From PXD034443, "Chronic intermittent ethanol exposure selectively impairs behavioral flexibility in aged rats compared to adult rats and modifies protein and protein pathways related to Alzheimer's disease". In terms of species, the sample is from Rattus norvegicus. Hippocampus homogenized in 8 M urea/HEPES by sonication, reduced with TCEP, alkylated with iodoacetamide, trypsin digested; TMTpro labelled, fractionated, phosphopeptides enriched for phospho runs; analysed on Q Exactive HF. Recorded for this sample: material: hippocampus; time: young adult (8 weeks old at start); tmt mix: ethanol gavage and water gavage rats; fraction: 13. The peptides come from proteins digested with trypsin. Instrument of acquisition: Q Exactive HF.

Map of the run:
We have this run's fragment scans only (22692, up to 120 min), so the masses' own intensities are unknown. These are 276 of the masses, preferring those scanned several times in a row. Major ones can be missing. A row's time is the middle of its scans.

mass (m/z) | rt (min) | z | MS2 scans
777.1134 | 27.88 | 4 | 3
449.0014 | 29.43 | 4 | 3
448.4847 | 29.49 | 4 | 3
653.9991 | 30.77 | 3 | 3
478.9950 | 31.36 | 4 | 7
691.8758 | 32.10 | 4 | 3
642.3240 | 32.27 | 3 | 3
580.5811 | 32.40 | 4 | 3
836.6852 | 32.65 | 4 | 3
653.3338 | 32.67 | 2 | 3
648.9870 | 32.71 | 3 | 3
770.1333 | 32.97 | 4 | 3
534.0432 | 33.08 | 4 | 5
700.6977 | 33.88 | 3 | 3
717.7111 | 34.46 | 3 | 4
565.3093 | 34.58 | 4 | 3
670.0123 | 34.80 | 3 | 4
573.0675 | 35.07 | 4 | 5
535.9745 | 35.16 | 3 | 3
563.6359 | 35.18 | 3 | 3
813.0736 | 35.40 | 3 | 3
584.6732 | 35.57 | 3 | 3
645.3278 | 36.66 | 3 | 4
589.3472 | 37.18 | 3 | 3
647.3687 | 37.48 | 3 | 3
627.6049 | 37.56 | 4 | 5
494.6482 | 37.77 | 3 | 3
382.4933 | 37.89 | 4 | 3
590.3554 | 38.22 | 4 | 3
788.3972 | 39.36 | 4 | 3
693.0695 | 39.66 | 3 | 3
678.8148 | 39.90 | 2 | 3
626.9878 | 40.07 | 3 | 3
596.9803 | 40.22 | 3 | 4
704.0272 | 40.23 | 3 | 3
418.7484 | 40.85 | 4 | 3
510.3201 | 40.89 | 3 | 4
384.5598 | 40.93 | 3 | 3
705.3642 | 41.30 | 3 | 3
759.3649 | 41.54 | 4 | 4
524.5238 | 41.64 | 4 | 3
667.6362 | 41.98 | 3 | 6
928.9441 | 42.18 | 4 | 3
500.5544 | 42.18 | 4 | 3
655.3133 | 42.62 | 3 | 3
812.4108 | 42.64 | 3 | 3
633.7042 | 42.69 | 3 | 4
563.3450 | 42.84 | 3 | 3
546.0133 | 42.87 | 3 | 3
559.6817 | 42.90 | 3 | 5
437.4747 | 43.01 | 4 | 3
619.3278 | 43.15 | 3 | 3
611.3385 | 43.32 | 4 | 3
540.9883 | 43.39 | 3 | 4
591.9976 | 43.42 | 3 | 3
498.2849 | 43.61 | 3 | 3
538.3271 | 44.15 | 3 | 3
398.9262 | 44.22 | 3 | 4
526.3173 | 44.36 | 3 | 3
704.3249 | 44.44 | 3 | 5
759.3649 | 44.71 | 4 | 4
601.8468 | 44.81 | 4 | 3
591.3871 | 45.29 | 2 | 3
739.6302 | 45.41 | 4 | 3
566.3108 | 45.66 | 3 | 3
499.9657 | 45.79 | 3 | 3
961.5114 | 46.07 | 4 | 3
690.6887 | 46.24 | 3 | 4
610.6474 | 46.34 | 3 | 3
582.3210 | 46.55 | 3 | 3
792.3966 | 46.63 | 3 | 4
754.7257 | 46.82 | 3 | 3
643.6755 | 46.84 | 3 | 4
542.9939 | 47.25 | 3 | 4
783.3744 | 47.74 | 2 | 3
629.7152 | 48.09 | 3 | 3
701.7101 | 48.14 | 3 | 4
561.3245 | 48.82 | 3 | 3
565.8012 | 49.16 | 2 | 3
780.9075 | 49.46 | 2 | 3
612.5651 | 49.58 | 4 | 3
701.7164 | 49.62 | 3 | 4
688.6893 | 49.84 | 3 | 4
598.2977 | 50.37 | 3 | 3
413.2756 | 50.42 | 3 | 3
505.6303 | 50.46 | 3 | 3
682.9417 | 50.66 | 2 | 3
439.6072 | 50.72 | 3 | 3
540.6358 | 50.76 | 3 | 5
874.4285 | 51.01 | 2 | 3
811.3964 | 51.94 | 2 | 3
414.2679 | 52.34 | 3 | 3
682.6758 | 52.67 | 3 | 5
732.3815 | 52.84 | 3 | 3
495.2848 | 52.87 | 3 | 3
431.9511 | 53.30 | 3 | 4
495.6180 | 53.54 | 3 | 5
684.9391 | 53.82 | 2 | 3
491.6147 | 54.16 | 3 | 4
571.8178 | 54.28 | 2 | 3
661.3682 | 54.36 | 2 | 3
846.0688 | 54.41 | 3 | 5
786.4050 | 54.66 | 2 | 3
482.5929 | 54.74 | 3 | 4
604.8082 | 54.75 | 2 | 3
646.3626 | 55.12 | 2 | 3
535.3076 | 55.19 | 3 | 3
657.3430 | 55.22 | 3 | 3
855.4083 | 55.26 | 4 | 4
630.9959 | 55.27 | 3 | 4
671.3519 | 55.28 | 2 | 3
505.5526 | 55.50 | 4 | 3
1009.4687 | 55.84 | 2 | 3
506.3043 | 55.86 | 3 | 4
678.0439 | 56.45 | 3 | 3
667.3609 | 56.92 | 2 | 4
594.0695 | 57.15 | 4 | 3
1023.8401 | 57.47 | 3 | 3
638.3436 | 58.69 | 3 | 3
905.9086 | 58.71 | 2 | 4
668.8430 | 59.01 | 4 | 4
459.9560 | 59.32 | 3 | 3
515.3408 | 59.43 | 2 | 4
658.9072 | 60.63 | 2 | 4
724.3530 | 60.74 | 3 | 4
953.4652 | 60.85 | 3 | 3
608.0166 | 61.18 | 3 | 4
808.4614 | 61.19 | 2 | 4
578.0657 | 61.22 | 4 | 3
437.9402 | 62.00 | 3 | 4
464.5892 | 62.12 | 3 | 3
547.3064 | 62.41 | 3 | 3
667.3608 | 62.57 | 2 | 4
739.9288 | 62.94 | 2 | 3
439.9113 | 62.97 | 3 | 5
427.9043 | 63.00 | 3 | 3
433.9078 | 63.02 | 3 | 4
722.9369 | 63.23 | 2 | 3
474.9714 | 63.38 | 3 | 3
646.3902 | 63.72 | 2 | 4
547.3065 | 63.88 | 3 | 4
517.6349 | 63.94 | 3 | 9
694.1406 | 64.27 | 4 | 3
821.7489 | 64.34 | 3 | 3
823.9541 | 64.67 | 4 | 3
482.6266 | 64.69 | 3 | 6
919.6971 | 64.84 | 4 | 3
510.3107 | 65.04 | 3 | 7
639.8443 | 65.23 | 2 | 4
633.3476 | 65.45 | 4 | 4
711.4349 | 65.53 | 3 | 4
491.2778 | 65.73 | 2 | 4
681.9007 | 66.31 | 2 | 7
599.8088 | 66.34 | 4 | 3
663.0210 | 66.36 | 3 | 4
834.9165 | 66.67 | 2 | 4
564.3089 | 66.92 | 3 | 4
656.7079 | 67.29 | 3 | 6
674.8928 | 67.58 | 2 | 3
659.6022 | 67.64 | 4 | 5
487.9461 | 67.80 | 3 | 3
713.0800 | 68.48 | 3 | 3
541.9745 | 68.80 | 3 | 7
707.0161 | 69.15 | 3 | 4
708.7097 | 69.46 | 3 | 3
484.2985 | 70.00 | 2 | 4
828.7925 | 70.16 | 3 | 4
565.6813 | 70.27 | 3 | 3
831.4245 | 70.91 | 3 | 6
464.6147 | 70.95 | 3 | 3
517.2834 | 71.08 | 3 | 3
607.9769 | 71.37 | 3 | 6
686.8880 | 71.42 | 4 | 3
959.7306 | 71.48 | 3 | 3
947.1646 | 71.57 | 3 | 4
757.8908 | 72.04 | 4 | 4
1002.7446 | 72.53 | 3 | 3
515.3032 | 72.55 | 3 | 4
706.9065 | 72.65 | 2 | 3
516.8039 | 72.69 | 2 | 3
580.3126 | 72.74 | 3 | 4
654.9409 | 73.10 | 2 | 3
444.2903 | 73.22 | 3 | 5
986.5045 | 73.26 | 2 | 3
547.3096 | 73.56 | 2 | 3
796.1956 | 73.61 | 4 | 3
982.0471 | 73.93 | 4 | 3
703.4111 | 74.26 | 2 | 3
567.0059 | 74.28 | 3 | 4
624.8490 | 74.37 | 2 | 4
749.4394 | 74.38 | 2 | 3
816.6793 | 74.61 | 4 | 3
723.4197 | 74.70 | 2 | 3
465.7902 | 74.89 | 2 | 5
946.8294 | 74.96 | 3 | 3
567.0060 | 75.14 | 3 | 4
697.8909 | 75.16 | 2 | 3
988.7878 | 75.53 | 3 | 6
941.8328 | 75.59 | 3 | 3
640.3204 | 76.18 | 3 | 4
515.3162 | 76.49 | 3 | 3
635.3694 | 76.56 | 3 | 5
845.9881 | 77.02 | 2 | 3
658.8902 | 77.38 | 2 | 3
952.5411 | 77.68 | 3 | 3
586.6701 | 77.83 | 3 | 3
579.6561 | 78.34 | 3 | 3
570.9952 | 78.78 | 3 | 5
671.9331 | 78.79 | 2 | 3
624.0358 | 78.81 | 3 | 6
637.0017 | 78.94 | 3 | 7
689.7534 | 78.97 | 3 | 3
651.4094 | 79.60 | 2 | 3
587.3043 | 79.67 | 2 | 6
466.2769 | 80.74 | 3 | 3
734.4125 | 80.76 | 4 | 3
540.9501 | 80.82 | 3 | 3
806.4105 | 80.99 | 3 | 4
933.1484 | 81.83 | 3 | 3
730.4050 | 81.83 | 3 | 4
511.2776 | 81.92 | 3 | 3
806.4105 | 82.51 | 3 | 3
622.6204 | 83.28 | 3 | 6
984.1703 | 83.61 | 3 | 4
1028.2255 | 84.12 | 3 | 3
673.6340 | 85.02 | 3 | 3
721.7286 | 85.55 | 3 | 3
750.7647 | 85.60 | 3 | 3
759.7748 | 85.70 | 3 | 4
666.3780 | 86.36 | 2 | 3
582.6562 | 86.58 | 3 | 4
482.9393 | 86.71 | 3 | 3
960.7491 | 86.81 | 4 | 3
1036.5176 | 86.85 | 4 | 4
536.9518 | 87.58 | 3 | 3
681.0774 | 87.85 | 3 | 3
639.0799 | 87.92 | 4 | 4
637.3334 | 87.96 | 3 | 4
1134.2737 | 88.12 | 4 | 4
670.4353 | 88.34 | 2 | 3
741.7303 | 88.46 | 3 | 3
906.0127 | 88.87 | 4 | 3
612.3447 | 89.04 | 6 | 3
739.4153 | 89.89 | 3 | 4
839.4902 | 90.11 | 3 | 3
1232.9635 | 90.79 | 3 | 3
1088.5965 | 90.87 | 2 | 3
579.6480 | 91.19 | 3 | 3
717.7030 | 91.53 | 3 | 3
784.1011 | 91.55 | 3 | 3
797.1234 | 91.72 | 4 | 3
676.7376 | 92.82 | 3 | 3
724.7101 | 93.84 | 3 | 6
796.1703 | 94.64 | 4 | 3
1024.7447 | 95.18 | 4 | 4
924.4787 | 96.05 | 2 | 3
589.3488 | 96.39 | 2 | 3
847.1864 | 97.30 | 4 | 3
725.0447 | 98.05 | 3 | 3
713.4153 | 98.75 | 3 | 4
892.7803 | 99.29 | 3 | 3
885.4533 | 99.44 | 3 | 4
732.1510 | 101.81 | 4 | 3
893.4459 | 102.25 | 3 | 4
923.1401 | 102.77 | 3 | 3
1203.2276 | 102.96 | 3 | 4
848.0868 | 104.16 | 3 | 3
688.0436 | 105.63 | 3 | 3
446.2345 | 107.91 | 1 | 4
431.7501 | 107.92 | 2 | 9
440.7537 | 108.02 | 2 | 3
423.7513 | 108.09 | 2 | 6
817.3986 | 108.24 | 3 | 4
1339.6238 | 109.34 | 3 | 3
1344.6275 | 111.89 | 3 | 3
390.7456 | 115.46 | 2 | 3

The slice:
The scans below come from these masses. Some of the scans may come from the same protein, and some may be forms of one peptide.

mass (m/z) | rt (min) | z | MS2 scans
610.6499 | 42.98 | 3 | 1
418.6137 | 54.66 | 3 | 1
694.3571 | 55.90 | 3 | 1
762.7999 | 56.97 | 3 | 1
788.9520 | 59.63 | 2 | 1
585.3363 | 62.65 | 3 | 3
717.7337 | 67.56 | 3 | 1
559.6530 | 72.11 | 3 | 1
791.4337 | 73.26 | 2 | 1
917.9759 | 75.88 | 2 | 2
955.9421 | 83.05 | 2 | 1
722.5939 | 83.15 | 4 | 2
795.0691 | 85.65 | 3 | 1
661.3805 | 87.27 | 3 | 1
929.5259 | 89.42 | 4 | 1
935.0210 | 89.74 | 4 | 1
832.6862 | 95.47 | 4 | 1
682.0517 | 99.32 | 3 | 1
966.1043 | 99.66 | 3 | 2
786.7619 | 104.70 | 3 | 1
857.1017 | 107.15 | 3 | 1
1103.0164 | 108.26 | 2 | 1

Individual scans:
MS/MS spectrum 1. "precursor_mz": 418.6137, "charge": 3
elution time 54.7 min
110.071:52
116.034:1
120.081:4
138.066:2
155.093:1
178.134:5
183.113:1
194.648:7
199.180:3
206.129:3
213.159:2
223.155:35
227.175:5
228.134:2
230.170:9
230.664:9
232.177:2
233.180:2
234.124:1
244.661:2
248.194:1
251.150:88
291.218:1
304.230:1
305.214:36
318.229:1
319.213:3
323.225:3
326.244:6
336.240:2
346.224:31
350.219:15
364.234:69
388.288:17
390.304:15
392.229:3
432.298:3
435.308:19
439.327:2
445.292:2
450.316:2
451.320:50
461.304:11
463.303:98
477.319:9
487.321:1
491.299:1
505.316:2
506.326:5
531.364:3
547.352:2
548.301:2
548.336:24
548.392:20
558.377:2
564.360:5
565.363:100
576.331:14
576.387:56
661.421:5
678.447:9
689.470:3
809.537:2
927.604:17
Putative IDs:
1) HLIVLINK[TMTpro] 99%
Annotated peaks: 451.320 y1; 565.363 y2; 678.447 y3; 251.150 b2; 364.234 b3; 463.303 b4; 576.387 b5; 689.470 b6; 547.352 y2-H2O; 548.336 y2-NH3; 661.421 y3-NH3; 346.224 b3-H2O; 445.292 b4-H2O; 558.377 b5-H2O; 223.155 a2; 336.240 a3; 435.308 a4; 548.392 a5; 199.180 internal LI-CO; 213.159 internal IV; 227.175 internal LI; 228.134 internal IN; 326.244 internal LIV; 439.327 internal LIVL; 110.071 imm. H; 305.214 intact tag

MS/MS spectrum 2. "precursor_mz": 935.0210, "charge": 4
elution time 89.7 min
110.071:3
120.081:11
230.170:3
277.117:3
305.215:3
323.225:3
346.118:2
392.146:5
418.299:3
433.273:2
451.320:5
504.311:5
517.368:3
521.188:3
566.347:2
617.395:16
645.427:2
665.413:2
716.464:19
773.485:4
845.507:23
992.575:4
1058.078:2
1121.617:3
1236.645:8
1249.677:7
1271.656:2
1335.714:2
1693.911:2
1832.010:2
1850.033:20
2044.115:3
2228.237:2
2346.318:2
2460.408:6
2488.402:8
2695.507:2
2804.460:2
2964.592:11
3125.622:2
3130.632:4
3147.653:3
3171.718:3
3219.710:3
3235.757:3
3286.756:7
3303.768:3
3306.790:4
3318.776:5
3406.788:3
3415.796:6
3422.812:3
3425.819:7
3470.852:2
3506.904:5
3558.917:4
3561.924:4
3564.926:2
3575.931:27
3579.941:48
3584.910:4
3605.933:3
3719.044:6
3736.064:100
Putative IDs:
1) [TMTpro]-LVQQPQNASTFINRPALGILPPENFVDK[TMTpro] plus a sodium ion in place of a proton (+21.982 Da), site not determined 40%
Annotated peaks: 451.320 y1; 566.347 y2; 665.413 y3; 1271.656 y8; 2964.592 y24; 418.299 b1; 517.368 b2; 645.427 b3; 773.485 b4; 3171.718 b26; 3286.756 b27; 120.081 imm. F; 305.215 intact tag

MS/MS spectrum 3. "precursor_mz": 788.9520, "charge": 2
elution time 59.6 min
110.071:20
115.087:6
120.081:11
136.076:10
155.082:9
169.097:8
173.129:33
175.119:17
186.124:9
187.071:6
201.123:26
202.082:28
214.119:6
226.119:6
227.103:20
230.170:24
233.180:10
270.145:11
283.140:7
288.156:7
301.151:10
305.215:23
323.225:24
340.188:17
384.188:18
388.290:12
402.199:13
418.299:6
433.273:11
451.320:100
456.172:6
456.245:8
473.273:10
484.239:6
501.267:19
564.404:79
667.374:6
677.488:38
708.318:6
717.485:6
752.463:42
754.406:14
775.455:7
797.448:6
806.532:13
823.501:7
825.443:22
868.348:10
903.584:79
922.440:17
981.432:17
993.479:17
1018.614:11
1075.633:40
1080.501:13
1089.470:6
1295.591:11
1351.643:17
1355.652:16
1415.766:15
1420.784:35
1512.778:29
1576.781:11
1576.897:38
Putative IDs:
1) [TMTpro]-QSFSAPGFK[TMTpro] 99%
Annotated peaks: 451.320 y1; 752.463 y4; 823.501 y5; 433.273 b1; 667.374 b3; 754.406 b4; 825.443 b5; 797.448 a5; 1576.897 p; 120.081 imm. F; 305.215 intact tag

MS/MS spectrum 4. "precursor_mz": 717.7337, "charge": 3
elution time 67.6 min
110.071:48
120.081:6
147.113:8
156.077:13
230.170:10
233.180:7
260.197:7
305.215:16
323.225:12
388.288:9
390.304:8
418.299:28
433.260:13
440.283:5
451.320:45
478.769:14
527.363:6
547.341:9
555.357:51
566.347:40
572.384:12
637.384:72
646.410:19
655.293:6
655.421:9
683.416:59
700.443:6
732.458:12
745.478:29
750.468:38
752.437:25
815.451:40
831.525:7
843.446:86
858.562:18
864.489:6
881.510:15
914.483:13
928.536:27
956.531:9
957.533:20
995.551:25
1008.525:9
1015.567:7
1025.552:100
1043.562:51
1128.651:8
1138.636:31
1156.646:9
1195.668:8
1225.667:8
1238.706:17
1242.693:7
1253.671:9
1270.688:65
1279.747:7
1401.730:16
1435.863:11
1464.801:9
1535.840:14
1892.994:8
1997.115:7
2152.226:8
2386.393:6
Putative IDs:
1) [TMTpro]-IHQC[Carbamidomethyl]ISINMLADK[TMTpro] 99%
Annotated peaks: 451.320 y1; 566.347 y2; 637.384 y3; 750.468 y4; 881.510 y5; 995.551 y6; 1195.668 y8; 418.299 b1; 555.357 b2; 683.416 b3; 843.446 b4; 956.531 b5; 478.769 b5 2+; 1043.562 b6; 1156.646 b7; 1270.688 b8; 1401.730 b9; 732.458 y4-H2O; 864.489 y5-NH3; 1025.552 b6-H2O; 1138.636 b7-H2O; 1253.671 b8-NH3; 390.304 a1; 527.363 a2; 655.421 a3; 815.451 a4; 928.536 a5; 1015.567 a6; 1128.651 a7; 1242.693 a8; 110.071 imm. H; 305.215 intact tag

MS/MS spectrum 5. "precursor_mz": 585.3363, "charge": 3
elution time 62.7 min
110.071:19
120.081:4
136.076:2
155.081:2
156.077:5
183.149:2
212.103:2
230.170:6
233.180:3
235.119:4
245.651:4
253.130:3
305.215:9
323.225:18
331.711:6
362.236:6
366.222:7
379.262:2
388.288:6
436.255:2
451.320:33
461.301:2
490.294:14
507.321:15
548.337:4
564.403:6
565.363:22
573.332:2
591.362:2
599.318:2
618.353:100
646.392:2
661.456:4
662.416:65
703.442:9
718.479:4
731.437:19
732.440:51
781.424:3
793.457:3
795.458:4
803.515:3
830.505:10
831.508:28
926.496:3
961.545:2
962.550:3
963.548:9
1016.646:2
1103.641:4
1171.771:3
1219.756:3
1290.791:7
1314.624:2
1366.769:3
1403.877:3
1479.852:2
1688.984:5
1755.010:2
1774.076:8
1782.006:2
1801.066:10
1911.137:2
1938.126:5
Putative IDs:
1) [TMTpro]-GQQLVMMPNK[TMTpro] 99%
Annotated peaks: 451.320 y1; 565.363 y2; 662.416 y3; 331.711 y3 2+; 793.457 y4; 362.236 b1; 490.294 b2; 618.353 b3; 731.437 b4; 830.505 b5; 961.545 b6; 548.337 y2-NH3; 703.442 a4; 212.103 internal PN; 305.215 intact tag

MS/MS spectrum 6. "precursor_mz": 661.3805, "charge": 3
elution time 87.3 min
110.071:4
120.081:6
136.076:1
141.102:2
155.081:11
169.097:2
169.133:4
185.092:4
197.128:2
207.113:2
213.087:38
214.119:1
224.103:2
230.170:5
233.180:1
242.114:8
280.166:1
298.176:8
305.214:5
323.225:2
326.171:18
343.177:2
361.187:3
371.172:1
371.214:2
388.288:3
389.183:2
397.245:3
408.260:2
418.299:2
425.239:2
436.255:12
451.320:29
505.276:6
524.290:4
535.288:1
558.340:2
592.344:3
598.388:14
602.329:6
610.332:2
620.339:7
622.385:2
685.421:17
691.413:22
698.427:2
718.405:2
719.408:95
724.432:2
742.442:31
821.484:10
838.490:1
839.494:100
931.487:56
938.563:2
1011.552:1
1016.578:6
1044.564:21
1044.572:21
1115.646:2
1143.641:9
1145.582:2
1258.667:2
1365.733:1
Putative IDs:
1) [TMTpro]-MSPVPDLVPGSFK[TMTpro] 99%
Annotated peaks: 451.320 y1; 598.388 y2; 685.421 y3; 742.442 y4; 839.494 y5; 938.563 y6; 436.255 b1; 620.339 b3; 719.408 b4; 931.487 b6; 1044.572 b7; 1143.641 b8; 724.432 y4-H2O; 821.484 y5-H2O; 505.276 b2-H2O; 602.329 b3-H2O; 408.260 a1; 592.344 a3; 691.413 a4; 1016.578 a7; 1115.646 a8; 155.081 internal PG; 169.133 internal PV-CO; 185.092 internal SP; 197.128 internal PV; 213.087 internal PD; 224.103 internal PGS-H2O; 242.114 internal PGS; 326.171 internal PDL; 389.183 internal PGSF; 425.239 internal VPDL; 120.081 imm. F; 305.214 intact tag

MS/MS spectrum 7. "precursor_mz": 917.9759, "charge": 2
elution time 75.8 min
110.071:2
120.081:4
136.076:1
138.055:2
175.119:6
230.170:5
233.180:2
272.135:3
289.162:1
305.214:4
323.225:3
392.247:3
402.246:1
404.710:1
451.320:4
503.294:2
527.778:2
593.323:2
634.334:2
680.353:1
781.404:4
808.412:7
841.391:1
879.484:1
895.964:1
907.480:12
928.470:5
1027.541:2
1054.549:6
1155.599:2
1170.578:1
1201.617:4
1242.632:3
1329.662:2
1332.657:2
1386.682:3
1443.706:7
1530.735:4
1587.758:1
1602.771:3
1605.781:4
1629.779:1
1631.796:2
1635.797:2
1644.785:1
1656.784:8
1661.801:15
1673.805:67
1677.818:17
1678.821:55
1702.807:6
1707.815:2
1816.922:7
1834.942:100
Putative IDs:
1) [TMTpro]-SGGSSQVFFMTLNR 99%
Annotated peaks: 175.119 y1; 289.162 y2; 402.246 y3; 503.294 y4; 634.334 y5; 781.404 y6; 928.470 y7; 1027.541 y8; 1155.599 y9; 1242.632 y10; 1329.662 y11; 1386.682 y12; 1443.706 y13; 392.247 b1; 593.323 b4; 680.353 b5; 808.412 b6; 907.480 b7; 1054.549 b8; 1201.617 b9; 1332.657 b10; 272.135 y2-NH3; 879.484 a7; 1834.942 p; 120.081 imm. F; 305.214 intact tag

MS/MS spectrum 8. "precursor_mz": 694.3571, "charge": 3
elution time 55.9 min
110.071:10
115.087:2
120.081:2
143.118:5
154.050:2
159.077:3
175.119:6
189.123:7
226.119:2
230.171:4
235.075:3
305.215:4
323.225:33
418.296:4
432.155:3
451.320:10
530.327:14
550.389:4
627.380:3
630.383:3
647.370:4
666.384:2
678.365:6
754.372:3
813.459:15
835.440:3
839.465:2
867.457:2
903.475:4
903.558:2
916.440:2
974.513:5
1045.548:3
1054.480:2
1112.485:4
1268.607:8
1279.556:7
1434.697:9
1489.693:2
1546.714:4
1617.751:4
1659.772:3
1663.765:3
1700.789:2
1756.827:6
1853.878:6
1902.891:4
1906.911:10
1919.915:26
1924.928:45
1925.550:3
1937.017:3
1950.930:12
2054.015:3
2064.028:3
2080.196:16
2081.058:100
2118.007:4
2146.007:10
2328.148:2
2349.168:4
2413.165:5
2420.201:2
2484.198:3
Putative IDs: no peptide assigned

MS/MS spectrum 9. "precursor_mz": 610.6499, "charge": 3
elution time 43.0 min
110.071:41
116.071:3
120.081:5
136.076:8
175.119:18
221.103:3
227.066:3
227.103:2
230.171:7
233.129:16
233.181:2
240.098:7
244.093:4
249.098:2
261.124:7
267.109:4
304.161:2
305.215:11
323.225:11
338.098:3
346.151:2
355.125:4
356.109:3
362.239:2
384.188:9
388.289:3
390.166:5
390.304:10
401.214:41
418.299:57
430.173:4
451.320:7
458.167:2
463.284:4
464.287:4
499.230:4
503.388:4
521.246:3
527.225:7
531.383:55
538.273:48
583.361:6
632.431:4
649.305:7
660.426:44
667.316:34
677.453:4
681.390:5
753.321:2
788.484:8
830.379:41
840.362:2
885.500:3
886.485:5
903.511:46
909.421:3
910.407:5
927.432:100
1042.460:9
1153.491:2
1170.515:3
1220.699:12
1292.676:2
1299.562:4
Putative IDs:
1) [TMTpro]-LIEQDPYEHPER 99%
Annotated peaks: 175.119 y1; 304.161 y2; 401.214 y3; 538.273 y4; 667.316 y5; 830.379 y6; 927.432 y7; 1042.460 y8; 1170.515 y9; 1299.562 y10; 418.299 b1; 531.383 b2; 660.426 b3; 788.484 b4; 903.511 b5; 1292.676 b8; 384.188 y3-NH3; 521.246 y4-NH3; 261.124 y4-NH3 2+; 649.305 y5-H2O; 909.421 y7-H2O; 910.407 y7-NH3; 1153.491 y9-NH3; 885.500 b5-H2O; 886.485 b5-NH3; 390.304 a1; 503.388 a2; 632.431 a3; 227.103 internal PE; 244.093 internal QD; 249.098 internal EH-H2O; 267.109 internal EH; 390.166 internal PYE; 430.173 internal YEH; 527.225 internal PYEH; 753.321 internal PYEHPE; 110.071 imm. H; 136.076 imm. Y; 305.215 intact tag

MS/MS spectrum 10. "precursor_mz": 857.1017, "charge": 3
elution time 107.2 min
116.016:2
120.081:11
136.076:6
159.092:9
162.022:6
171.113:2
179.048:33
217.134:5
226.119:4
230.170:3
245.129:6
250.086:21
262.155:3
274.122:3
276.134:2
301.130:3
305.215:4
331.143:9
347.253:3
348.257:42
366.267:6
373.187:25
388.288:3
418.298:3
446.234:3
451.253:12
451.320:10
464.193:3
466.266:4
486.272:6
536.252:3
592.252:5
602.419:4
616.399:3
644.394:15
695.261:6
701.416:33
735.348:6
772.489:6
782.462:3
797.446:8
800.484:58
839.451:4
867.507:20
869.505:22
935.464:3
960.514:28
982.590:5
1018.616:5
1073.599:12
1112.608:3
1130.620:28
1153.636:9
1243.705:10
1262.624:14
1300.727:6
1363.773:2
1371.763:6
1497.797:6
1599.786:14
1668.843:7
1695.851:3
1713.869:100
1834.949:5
Putative IDs:
1) [TMTpro]-EPLGVC[Carbamidomethyl]LGIGAWNYPFQIAC[Carbamidomethyl] 99%
Annotated peaks: 179.048 y1; 250.086 y2; 735.348 y6; 644.394 b3; 701.416 b4; 800.484 b5; 960.514 b6; 1073.599 b7; 1130.620 b8; 1243.705 b9; 1300.727 b10; 1371.763 b11; 1834.949 b14; 1112.608 b8-H2O; 616.399 a3; 772.489 a5; 171.113 internal LG; 217.134 internal PF-CO; 245.129 internal PF; 274.122 internal C[Carbamidomethyl]L; 276.134 internal FQ; 301.130 internal WN; 331.143 internal C[Carbamidomethyl]LG; 373.187 internal PFQ; 464.193 internal WNY; 486.272 internal PFQI; 536.252 internal YPFQ; 120.081 imm. F; 136.076 imm. Y; 159.092 imm. W; 305.215 intact tag

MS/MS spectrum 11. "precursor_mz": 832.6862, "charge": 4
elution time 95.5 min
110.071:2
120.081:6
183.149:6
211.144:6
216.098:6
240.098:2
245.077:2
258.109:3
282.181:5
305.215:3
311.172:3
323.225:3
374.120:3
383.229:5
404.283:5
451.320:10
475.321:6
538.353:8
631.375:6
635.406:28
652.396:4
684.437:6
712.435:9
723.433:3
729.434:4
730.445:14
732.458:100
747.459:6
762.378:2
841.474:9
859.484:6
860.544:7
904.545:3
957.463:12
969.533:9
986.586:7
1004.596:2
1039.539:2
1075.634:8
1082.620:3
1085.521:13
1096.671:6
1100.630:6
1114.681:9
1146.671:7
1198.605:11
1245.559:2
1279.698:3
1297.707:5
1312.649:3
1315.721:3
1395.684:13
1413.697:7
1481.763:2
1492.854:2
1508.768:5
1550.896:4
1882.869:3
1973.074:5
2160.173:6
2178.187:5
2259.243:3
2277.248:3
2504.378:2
Putative IDs:
1) [TMTpro]-VASS[Phospho]VEQLNTIEDEVSQPLATPPSK[TMTpro] 50%
2) [TMTpro]-VAS[Phospho]SVEQLNTIEDEVSQPLATPPSK[TMTpro] 45%
Annotated peaks, assuming the first: 451.320 y1; 538.353 y2; 635.406 y3; 732.458 y4; 904.545 y6; 1114.681 y8; 404.283 b1; 475.321 b2; 957.463 b6; 1085.521 b7; 1198.605 b8; 1312.649 b9; 1413.697 b10; 1096.671 y8-H2O; 631.375 b4-H3PO4; 730.445 b5-H3PO4; 859.484 b6-H3PO4; 1100.630 b8-H3PO4; 1315.721 b10-H3PO4; 1395.684 b10-H2O; 1508.768 b11-H2O; 1882.869 b14-NH3; 183.149 internal PL-CO; 211.144 internal PL; 216.098 internal NT; 240.098 internal EQ-H2O; 245.077 internal ED; 258.109 internal EQ; 282.181 internal PLA; 374.120 internal EDE; 383.229 internal PLAT; 305.215 intact tag

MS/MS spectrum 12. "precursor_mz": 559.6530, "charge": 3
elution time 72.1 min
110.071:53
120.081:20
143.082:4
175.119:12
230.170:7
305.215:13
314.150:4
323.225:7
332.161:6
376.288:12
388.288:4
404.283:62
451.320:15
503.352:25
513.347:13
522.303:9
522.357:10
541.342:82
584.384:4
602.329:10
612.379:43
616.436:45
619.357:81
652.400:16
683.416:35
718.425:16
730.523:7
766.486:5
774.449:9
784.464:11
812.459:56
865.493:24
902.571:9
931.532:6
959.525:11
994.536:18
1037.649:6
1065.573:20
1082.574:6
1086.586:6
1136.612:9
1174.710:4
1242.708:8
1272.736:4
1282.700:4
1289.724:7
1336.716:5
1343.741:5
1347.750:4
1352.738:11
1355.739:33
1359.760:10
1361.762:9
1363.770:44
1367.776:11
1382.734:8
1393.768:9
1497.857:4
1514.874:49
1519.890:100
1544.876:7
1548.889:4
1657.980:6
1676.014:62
Putative IDs:
1) [TMTpro]-VHAAEFVPSFLR 99%
Annotated peaks: 175.119 y1; 522.303 y4; 619.357 y5; 718.425 y6; 865.493 y7; 994.536 y8; 1065.573 y9; 1136.612 y10; 404.283 b1; 541.342 b2; 612.379 b3; 683.416 b4; 812.459 b5; 959.525 b6; 602.329 y5-NH3; 376.288 a1; 513.347 a2; 584.384 a3; 784.464 a5; 931.532 a6; 143.082 internal AA; 314.150 internal PSF-H2O; 332.161 internal PSF; 110.071 imm. H; 120.081 imm. F; 305.215 intact tag

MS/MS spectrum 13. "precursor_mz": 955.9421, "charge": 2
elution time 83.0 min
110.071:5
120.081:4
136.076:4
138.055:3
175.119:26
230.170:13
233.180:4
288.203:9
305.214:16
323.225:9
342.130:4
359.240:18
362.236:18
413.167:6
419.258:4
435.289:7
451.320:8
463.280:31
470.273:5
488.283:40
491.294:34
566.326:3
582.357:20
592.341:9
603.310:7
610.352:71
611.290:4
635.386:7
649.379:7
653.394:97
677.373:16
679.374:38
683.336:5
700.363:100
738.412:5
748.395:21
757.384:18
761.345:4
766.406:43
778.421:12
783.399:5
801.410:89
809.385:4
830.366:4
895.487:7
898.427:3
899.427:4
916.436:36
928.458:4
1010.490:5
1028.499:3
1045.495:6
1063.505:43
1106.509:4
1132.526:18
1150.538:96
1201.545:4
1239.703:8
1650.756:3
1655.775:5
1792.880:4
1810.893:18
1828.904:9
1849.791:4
Putative IDs:
1) [TMTpro]-GTFC[Trioxidation]SFDTPDEAIR 90%
Annotated peaks: 175.119 y1; 288.203 y2; 359.240 y3; 488.283 y4; 603.310 y5; 700.363 y6; 801.410 y7; 916.436 y8; 1063.505 y9; 1150.538 y10; 362.236 b1; 463.280 b2; 610.352 b3; 761.345 b4; 470.273 y4-H2O; 683.336 y6-NH3; 783.399 y7-H2O; 898.427 y8-H2O; 1045.495 y9-H2O; 1132.526 y10-H2O; 592.341 b3-H2O; 830.366 b5-H2O; 435.289 a2; 582.357 a3; 342.130 internal PDE; 413.167 internal PDEA; 120.081 imm. F; 305.214 intact tag; 899.427 y8-H2O isotope

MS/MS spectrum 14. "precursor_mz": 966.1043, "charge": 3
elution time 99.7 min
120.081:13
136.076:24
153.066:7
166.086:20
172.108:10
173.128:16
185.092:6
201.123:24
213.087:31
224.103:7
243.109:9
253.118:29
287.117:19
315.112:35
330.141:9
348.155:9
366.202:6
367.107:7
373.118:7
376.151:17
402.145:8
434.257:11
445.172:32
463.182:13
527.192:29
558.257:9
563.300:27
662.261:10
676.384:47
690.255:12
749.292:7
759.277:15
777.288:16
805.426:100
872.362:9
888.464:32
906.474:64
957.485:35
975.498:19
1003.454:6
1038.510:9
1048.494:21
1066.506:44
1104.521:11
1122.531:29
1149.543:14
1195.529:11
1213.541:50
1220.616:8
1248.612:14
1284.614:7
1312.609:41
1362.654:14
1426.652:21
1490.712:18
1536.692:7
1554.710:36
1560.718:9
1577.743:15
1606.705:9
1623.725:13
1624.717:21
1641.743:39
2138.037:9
Putative IDs:
1) [TMTpro]-EELETC[Carbamidomethyl]M[Oxidation]VNQSPGC[Carbamidomethyl]PDYSILSF 99%
Annotated peaks: 166.086 y1; 253.118 y2; 366.202 y3; 434.257 b1; 563.300 b2; 676.384 b3; 805.426 b4; 906.474 b5; 1066.506 b6; 1213.541 b7; 1312.609 b8; 1426.652 b9; 1554.710 b10; 1641.743 b11; 888.464 b5-H2O; 1048.494 b6-H2O; 1149.543 b7-CH4SO; 1195.529 b7-H2O; 1248.612 b8-CH4SO; 1362.654 b9-CH4SO; 1490.712 b10-CH4SO; 1536.692 b10-H2O; 1577.743 b11-CH4SO; 1623.725 b11-H2O; 1624.717 b11-NH3; 1038.510 a6; 1284.614 a8; 173.128 internal SI-CO; 185.092 internal SP; 201.123 internal SI; 213.087 internal PD; 243.109 internal NQ; 315.112 internal PGC[Carbamidomethyl]; 330.141 internal NQS; 373.118 internal C[Carbamidomethyl]PD; 376.151 internal PDY; 402.145 internal SPGC[Carbamidomethyl]; 463.182 internal PDYS; 527.192 internal PGC[Carbamidomethyl]PD; 690.255 internal PGC[Carbamidomethyl]PDY; 120.081 imm. F; 136.076 imm. Y

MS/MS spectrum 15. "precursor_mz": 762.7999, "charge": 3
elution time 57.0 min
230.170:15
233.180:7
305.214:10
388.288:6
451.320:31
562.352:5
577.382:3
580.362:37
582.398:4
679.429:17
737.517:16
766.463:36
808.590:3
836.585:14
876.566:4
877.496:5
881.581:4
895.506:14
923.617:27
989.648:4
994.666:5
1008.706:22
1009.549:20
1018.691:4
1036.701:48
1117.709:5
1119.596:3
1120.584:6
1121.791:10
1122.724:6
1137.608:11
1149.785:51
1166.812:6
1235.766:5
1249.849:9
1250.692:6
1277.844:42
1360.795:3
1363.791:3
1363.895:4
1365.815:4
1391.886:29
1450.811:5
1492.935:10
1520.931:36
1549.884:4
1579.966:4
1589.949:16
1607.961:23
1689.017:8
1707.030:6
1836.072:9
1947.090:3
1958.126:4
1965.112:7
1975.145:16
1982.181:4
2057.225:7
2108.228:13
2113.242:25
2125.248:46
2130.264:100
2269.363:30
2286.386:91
Putative IDs:
1) [TMTpro]-K[TMTpro]VSLLQNESVEK[TMTpro] 99%
Annotated peaks: 451.320 y1; 580.362 y2; 679.429 y3; 766.463 y4; 895.506 y5; 1009.549 y6; 1137.608 y7; 1250.692 y8; 1450.811 y10; 1549.884 y11; 737.517 b1; 836.585 b2; 923.617 b3; 1036.701 b4; 1149.785 b5; 1277.844 b6; 1391.886 b7; 1520.931 b8; 1607.961 b9; 1707.030 b10; 1836.072 b11; 562.352 y2-H2O; 877.496 y5-H2O; 1119.596 y7-H2O; 1120.584 y7-NH3; 1018.691 b4-H2O; 1589.949 b9-H2O; 1689.017 b10-H2O; 808.590 a2; 1008.706 a4; 1121.791 a5; 1249.849 a6; 1363.895 a7; 1492.935 a8; 1579.966 a9; 2286.386 p; 305.214 intact tag

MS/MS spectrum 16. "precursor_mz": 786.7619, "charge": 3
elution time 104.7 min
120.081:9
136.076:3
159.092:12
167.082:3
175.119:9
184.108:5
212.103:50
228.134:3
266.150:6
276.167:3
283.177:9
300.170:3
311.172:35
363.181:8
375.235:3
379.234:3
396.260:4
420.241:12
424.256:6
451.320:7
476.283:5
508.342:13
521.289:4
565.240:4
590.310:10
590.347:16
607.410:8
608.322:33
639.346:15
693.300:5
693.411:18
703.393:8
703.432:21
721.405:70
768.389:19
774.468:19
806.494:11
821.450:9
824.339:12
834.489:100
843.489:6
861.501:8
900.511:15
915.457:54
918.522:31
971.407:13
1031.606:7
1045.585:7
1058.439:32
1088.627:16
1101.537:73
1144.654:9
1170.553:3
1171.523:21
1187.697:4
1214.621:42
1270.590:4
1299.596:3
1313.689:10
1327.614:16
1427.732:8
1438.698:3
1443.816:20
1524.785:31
Putative IDs:
1) [TMTpro]-DTSLIPNVLWFEYTVTR 99%
Annotated peaks: 175.119 y1; 276.167 y2; 375.235 y3; 476.283 y4; 639.346 y5; 768.389 y6; 915.457 y7; 1101.537 y8; 1214.621 y9; 1313.689 y10; 1427.732 y11; 1524.785 y12; 420.241 b1; 521.289 b2; 608.322 b3; 721.405 b4; 834.489 b5; 1045.585 b7; 1144.654 b8; 1443.816 b10; 311.172 y5-H2O 2+; 590.310 b3-H2O; 703.393 b4-H2O; 693.411 a4; 806.494 a5; 184.108 internal PN-CO; 212.103 internal PN; 300.170 internal LW; 424.256 internal IPNV; 120.081 imm. F; 136.076 imm. Y; 159.092 imm. W

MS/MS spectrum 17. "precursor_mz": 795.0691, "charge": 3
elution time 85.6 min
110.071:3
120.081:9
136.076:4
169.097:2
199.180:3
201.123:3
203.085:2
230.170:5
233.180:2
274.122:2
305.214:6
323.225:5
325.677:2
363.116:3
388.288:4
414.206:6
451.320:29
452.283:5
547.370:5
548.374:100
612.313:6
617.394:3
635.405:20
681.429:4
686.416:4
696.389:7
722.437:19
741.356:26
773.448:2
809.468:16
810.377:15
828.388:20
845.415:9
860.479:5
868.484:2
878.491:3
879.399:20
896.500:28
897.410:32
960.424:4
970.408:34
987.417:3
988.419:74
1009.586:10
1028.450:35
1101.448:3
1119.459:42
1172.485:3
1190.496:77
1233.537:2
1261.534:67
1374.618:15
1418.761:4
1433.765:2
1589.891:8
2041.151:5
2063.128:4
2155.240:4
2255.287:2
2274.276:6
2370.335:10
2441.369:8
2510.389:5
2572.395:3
Putative IDs:
1) [TMTpro]-FC[Carbamidomethyl]ESC[Carbamidomethyl]MAALLSSSSPK[TMTpro] 99%
Annotated peaks: 451.320 y1; 548.374 y2; 635.405 y3; 722.437 y4; 809.468 y5; 896.500 y6; 1009.586 y7; 452.283 b1; 612.313 b2; 741.356 b3; 828.388 b4; 988.419 b5; 1119.459 b6; 1190.496 b7; 1261.534 b8; 1374.618 b9; 617.394 y3-H2O; 878.491 y6-H2O; 810.377 b4-H2O; 970.408 b5-H2O; 1101.448 b6-H2O; 1172.485 b7-H2O; 960.424 a5; 1233.537 a8; 201.123 internal LS; 203.085 internal MA; 274.122 internal MAA; 363.116 internal C[Carbamidomethyl]MA; 120.081 imm. F; 305.214 intact tag

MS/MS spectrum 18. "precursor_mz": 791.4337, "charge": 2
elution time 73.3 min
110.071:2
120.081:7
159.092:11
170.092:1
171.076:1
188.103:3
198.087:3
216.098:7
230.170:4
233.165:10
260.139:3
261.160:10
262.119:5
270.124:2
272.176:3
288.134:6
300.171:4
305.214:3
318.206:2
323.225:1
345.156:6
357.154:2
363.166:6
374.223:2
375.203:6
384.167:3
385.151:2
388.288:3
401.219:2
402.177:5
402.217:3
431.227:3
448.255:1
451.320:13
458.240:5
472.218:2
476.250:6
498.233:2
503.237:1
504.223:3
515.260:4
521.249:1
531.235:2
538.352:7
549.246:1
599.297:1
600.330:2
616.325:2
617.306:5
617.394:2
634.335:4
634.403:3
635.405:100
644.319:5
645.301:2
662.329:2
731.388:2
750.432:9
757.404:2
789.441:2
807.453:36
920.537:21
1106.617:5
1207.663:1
Putative IDs:
1) IFNTWLGDPSK[TMTpro] 99%
Annotated peaks: 451.320 y1; 538.352 y2; 635.405 y3; 750.432 y4; 807.453 y5; 920.537 y6; 1106.617 y7; 1207.663 y8; 261.160 b2; 375.203 b3; 476.250 b4; 662.329 b5; 617.394 y3-H2O; 789.441 y5-H2O; 458.240 b4-H2O; 644.319 b5-H2O; 645.301 b5-NH3; 757.404 b6-H2O; 233.165 a2; 448.255 a4; 634.335 a5; 188.103 internal NT-CO; 198.087 internal NT-H2O; 216.098 internal NT; 260.139 internal TW-CO; 262.119 internal FN; 270.124 internal TW-H2O; 272.176 internal WL-CO; 288.134 internal TW; 300.171 internal WL; 345.156 internal FNT-H2O; 363.166 internal FNT; 384.167 internal NTW-H2O; 401.219 internal TWL; 402.177 internal NTW; 472.218 internal WLGD; 515.260 internal NTWL; 549.246 internal FNTW; 120.081 imm. F; 159.092 imm. W; 305.214 intact tag

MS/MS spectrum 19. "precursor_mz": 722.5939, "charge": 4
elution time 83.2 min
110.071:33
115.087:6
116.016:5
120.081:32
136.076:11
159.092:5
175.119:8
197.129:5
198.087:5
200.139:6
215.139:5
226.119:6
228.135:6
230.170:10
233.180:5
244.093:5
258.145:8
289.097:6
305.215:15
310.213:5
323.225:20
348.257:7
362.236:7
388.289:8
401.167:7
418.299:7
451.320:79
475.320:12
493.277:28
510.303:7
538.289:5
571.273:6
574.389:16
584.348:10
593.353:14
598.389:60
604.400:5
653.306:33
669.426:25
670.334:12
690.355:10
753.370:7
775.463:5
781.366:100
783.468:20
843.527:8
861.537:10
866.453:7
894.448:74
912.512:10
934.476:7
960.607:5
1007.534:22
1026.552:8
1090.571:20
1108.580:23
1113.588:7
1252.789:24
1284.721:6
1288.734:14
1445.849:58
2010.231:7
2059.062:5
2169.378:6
Putative IDs:
1) [TMTpro]-GMC[Carbamidomethyl]QLITMAC[Carbamidomethyl]GSC[Carbamidomethyl]SNENAFK[TMTpro] 99%
Annotated peaks: 451.320 y1; 598.389 y2; 669.426 y3; 783.468 y4; 912.512 y5; 1026.552 y6; 1113.588 y7; 362.236 b1; 493.277 b2; 653.306 b3; 781.366 b4; 894.448 b5; 1007.534 b6; 1108.580 b7; 1090.571 b7-H2O; 753.370 a4; 866.453 a5; 197.129 internal IT-H2O; 215.139 internal IT; 244.093 internal NE; 289.097 internal C[Carbamidomethyl]Q; 120.081 imm. F; 305.215 intact tag

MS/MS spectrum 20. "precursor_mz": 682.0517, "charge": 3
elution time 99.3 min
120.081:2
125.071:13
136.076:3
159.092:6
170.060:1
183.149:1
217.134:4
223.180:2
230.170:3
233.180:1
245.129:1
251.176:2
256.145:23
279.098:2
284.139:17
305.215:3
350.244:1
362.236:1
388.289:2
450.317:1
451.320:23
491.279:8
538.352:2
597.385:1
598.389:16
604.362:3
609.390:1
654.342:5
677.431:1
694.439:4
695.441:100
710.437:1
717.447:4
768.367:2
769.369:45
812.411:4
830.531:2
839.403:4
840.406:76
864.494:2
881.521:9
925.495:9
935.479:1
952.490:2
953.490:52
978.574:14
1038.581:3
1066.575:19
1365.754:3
Putative IDs:
1) [TMTpro]-GEYDALLPWPFK[TMTpro] 99%
Annotated peaks: 451.320 y1; 598.389 y2; 695.441 y3; 881.521 y4; 978.574 y5; 362.236 b1; 491.279 b2; 654.342 b3; 769.369 b4; 840.406 b5; 953.490 b6; 1066.575 b7; 677.431 y3-H2O; 864.494 y4-NH3; 935.479 b6-H2O; 812.411 a5; 925.495 a6; 1038.581 a7; 217.134 internal PF-CO; 245.129 internal PF; 256.145 internal PW-CO; 279.098 internal YD; 284.139 internal PW; 120.081 imm. F; 136.076 imm. Y; 159.092 imm. W; 305.215 intact tag

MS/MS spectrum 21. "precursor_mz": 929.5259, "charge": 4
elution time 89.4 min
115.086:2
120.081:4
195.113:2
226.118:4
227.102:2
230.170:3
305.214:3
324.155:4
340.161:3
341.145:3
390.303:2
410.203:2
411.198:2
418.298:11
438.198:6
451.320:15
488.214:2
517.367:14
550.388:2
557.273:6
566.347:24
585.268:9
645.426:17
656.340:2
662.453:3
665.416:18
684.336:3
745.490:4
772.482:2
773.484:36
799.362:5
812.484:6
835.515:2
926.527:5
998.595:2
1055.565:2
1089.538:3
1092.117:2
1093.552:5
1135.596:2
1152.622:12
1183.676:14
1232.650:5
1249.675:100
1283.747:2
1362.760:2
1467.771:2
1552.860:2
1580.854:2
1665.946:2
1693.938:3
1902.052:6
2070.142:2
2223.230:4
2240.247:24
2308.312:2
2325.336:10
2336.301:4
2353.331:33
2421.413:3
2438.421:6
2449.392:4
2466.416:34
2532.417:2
Putative IDs:
1) [TMTpro]-LVQQPQNASTFINRPALGILPPENFVDK[TMTpro] 99%
Annotated peaks: 451.320 y1; 566.347 y2; 665.416 y3; 812.484 y4; 926.527 y5; 1055.565 y6; 1152.622 y7; 1249.675 y8; 1362.760 y9; 2532.417 y20; 418.298 b1; 517.367 b2; 645.426 b3; 773.484 b4; 998.595 b6; 1183.676 b8; 1902.052 b14; 2070.142 b16; 1092.117 b17 2+; 2240.247 b18; 2353.331 b19; 2466.416 b20; 1135.596 y7-NH3; 1232.650 y8-NH3; 2223.230 b18-NH3; 2336.301 b19-NH3; 2449.392 b20-NH3; 390.303 a1; 745.490 a4; 2325.336 a19; 2438.421 a20; 195.113 internal PP; 226.118 internal QP; 227.102 internal PE; 324.155 internal PPE; 340.161 internal PQN; 341.145 internal PEN; 411.198 internal PQNA; 438.198 internal PPEN; 488.214 internal PENF; 585.268 internal PPENF; 684.336 internal PPENFV; 120.081 imm. F; 305.214 intact tag

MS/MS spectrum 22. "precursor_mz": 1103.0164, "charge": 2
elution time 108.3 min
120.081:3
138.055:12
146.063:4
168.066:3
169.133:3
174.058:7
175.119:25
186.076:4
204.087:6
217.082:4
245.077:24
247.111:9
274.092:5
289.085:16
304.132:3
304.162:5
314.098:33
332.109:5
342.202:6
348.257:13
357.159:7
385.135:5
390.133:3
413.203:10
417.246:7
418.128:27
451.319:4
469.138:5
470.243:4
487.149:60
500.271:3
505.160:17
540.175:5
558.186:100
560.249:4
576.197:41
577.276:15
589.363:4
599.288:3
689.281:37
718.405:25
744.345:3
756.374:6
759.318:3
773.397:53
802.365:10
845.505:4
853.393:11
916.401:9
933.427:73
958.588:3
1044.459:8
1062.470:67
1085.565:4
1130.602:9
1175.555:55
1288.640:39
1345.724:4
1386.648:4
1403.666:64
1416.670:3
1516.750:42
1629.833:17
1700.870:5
Putative IDs:
1) [Acetyl]-MDESALLDLLEC[Carbamidomethyl]PVC[Carbamidomethyl]LER 99%
Annotated peaks: 175.119 y1; 304.162 y2; 417.246 y3; 577.276 y4; 773.397 y6; 933.427 y7; 1062.470 y8; 1175.555 y9; 1288.640 y10; 1403.666 y11; 1516.750 y12; 1629.833 y13; 1700.870 y14; 174.058 b1; 289.085 b2; 418.128 b3; 505.160 b4; 576.197 b5; 689.281 b6; 802.365 b7; 560.249 y4-NH3; 756.374 y6-NH3; 916.401 y7-NH3; 1044.459 y8-H2O; 1386.648 y11-NH3; 487.149 b4-H2O; 558.186 b5-H2O; 146.063 a1; 390.133 a3; 217.082 internal ES; 245.077 internal DE; 314.098 internal DES-H2O; 332.109 internal DES; 342.202 internal LLD; 357.159 internal C[Carbamidomethyl]PV; 470.243 internal PVC[Carbamidomethyl]L; 599.288 internal PVC[Carbamidomethyl]LE

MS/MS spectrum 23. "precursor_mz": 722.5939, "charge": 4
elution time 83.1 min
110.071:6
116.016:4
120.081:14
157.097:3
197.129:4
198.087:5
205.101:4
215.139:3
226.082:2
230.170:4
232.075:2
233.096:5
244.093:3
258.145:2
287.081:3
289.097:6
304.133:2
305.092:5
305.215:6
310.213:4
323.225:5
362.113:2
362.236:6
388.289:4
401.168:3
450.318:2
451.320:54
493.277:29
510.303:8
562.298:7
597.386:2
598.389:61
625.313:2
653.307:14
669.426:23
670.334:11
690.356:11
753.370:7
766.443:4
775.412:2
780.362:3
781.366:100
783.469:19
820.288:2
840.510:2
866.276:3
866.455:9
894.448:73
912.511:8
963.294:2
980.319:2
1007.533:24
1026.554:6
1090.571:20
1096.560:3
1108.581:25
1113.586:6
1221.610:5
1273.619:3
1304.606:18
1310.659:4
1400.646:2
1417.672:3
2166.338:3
Same precursor as scan 19 and at about the same time. The peaks in common include that scan's b7, y1, y2, y3, y4, y5, y6 and y7.
Putative IDs:
1) [TMTpro]-GMC[Carbamidomethyl]QLITMAC[Carbamidomethyl]GSC[Carbamidomethyl]SNENAFK[TMTpro] 99%
Annotated peaks: 451.320 y1; 598.389 y2; 669.426 y3; 783.469 y4; 912.511 y5; 1026.554 y6; 1113.586 y7; 1273.619 y8; 1417.672 y10; 362.236 b1; 493.277 b2; 653.307 b3; 781.366 b4; 894.448 b5; 1007.533 b6; 1108.581 b7; 1310.659 b9; 766.443 y4-NH3; 1096.560 y7-NH3; 1400.646 y10-NH3; 1090.571 b7-H2O; 1221.610 b8-H2O; 625.313 a3; 753.370 a4; 866.455 a5; 197.129 internal IT-H2O; 205.101 internal TM-CO; 215.139 internal IT; 226.082 internal NE-H2O; 232.075 internal AC[Carbamidomethyl]; 233.096 internal TM; 244.093 internal NE; 287.081 internal C[Carbamidomethyl]GS-H2O; 289.097 internal C[Carbamidomethyl]Q; 304.133 internal TMA; 305.092 internal C[Carbamidomethyl]GS; 362.113 internal C[Carbamidomethyl]SN; 120.081 imm. F; 305.215 intact tag

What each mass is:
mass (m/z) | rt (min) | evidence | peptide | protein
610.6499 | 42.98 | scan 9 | [TMTpro]-LIEQDPYEHPER | Ptpn23
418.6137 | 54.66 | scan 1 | HLIVLINK[TMTpro] | Gspt1
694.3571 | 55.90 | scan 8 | unlabelled | -
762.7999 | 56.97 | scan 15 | [TMTpro]-K[TMTpro]VSLLQNESVEK[TMTpro] | Traf3
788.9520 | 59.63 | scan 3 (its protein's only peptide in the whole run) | [TMTpro]-QSFSAPGFK[TMTpro] | Atg16l1 (rests on one peptide)
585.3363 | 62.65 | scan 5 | [TMTpro]-GQQLVMMPNK[TMTpro] | Gspt1
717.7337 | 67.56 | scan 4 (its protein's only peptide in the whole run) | [TMTpro]-IHQC[Carbamidomethyl]ISINMLADK[TMTpro] | Eif3e (rests on one peptide)
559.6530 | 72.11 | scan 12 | [TMTpro]-VHAAEFVPSFLR | Gspt1
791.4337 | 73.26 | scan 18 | IFNTWLGDPSK[TMTpro] | Abat
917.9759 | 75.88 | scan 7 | [TMTpro]-SGGSSQVFFMTLNR | Tnik
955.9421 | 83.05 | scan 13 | [TMTpro]-GTFC[Trioxidation]SFDTPDEAIR | Abat
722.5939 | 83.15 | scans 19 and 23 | [TMTpro]-GMC[Carbamidomethyl]QLITMAC[Carbamidomethyl]GSC[Carbamidomethyl]SNENAFK[TMTpro] | Abat
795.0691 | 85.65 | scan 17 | [TMTpro]-FC[Carbamidomethyl]ESC[Carbamidomethyl]MAALLSSSSPK[TMTpro] | Traf3
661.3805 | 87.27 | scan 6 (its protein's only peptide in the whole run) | [TMTpro]-MSPVPDLVPGSFK[TMTpro] | Fga (rests on one peptide)
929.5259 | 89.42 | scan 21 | [TMTpro]-LVQQPQNASTFINRPALGILPPENFVDK[TMTpro] | Abat
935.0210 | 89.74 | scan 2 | [TMTpro]-LVQQPQNASTFINRPALGILPPENFVDK[TMTpro] + a sodium ion in place of a proton (+21.982 Da) (site open) (only a guess) | Abat, if the peptide is right
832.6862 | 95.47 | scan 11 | [TMTpro]-VASS[Phospho]VEQLNTIEDEVSQPLATPPSK[TMTpro] (site uncertain) | Pitpnm2
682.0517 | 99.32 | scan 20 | [TMTpro]-GEYDALLPWPFK[TMTpro] | Traf3
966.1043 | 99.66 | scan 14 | [TMTpro]-EELETC[Carbamidomethyl]M[Oxidation]VNQSPGC[Carbamidomethyl]PDYSILSF | Abat
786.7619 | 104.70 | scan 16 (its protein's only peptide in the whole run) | [TMTpro]-DTSLIPNVLWFEYTVTR | Dolpp1 (rests on one peptide)
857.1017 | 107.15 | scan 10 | [TMTpro]-EPLGVC[Carbamidomethyl]LGIGAWNYPFQIAC[Carbamidomethyl] | Aldh9a1
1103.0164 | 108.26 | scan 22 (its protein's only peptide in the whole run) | [Acetyl]-MDESALLDLLEC[Carbamidomethyl]PVC[Carbamidomethyl]LER | Sh3rf1 (rests on one peptide)

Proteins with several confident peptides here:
- Scans 1, 5 and 12: 3 peptides of G1 to S phase transition 1 (Gspt1, M0RC00). These scans cover residues 78-89, 351-358 and 466-475 of its 636 residues.
- Scans 13, 14, 18, 19, 21 and 23: 5 peptides of 4-aminobutyrate aminotransferase, mitochondrial (Abat, P50554). These scans cover residues 115-142, 154-173, 192-213, 378-388 and 437-450 of its 500 residues. Scan 2 may belong here too.
- Scans 15, 17 and 20: 3 peptides of TNF receptor-associated factor (Traf3, A0A0G2K7X2). These scans cover residues 114-129, 315-326 and 522-533 of its 610 residues.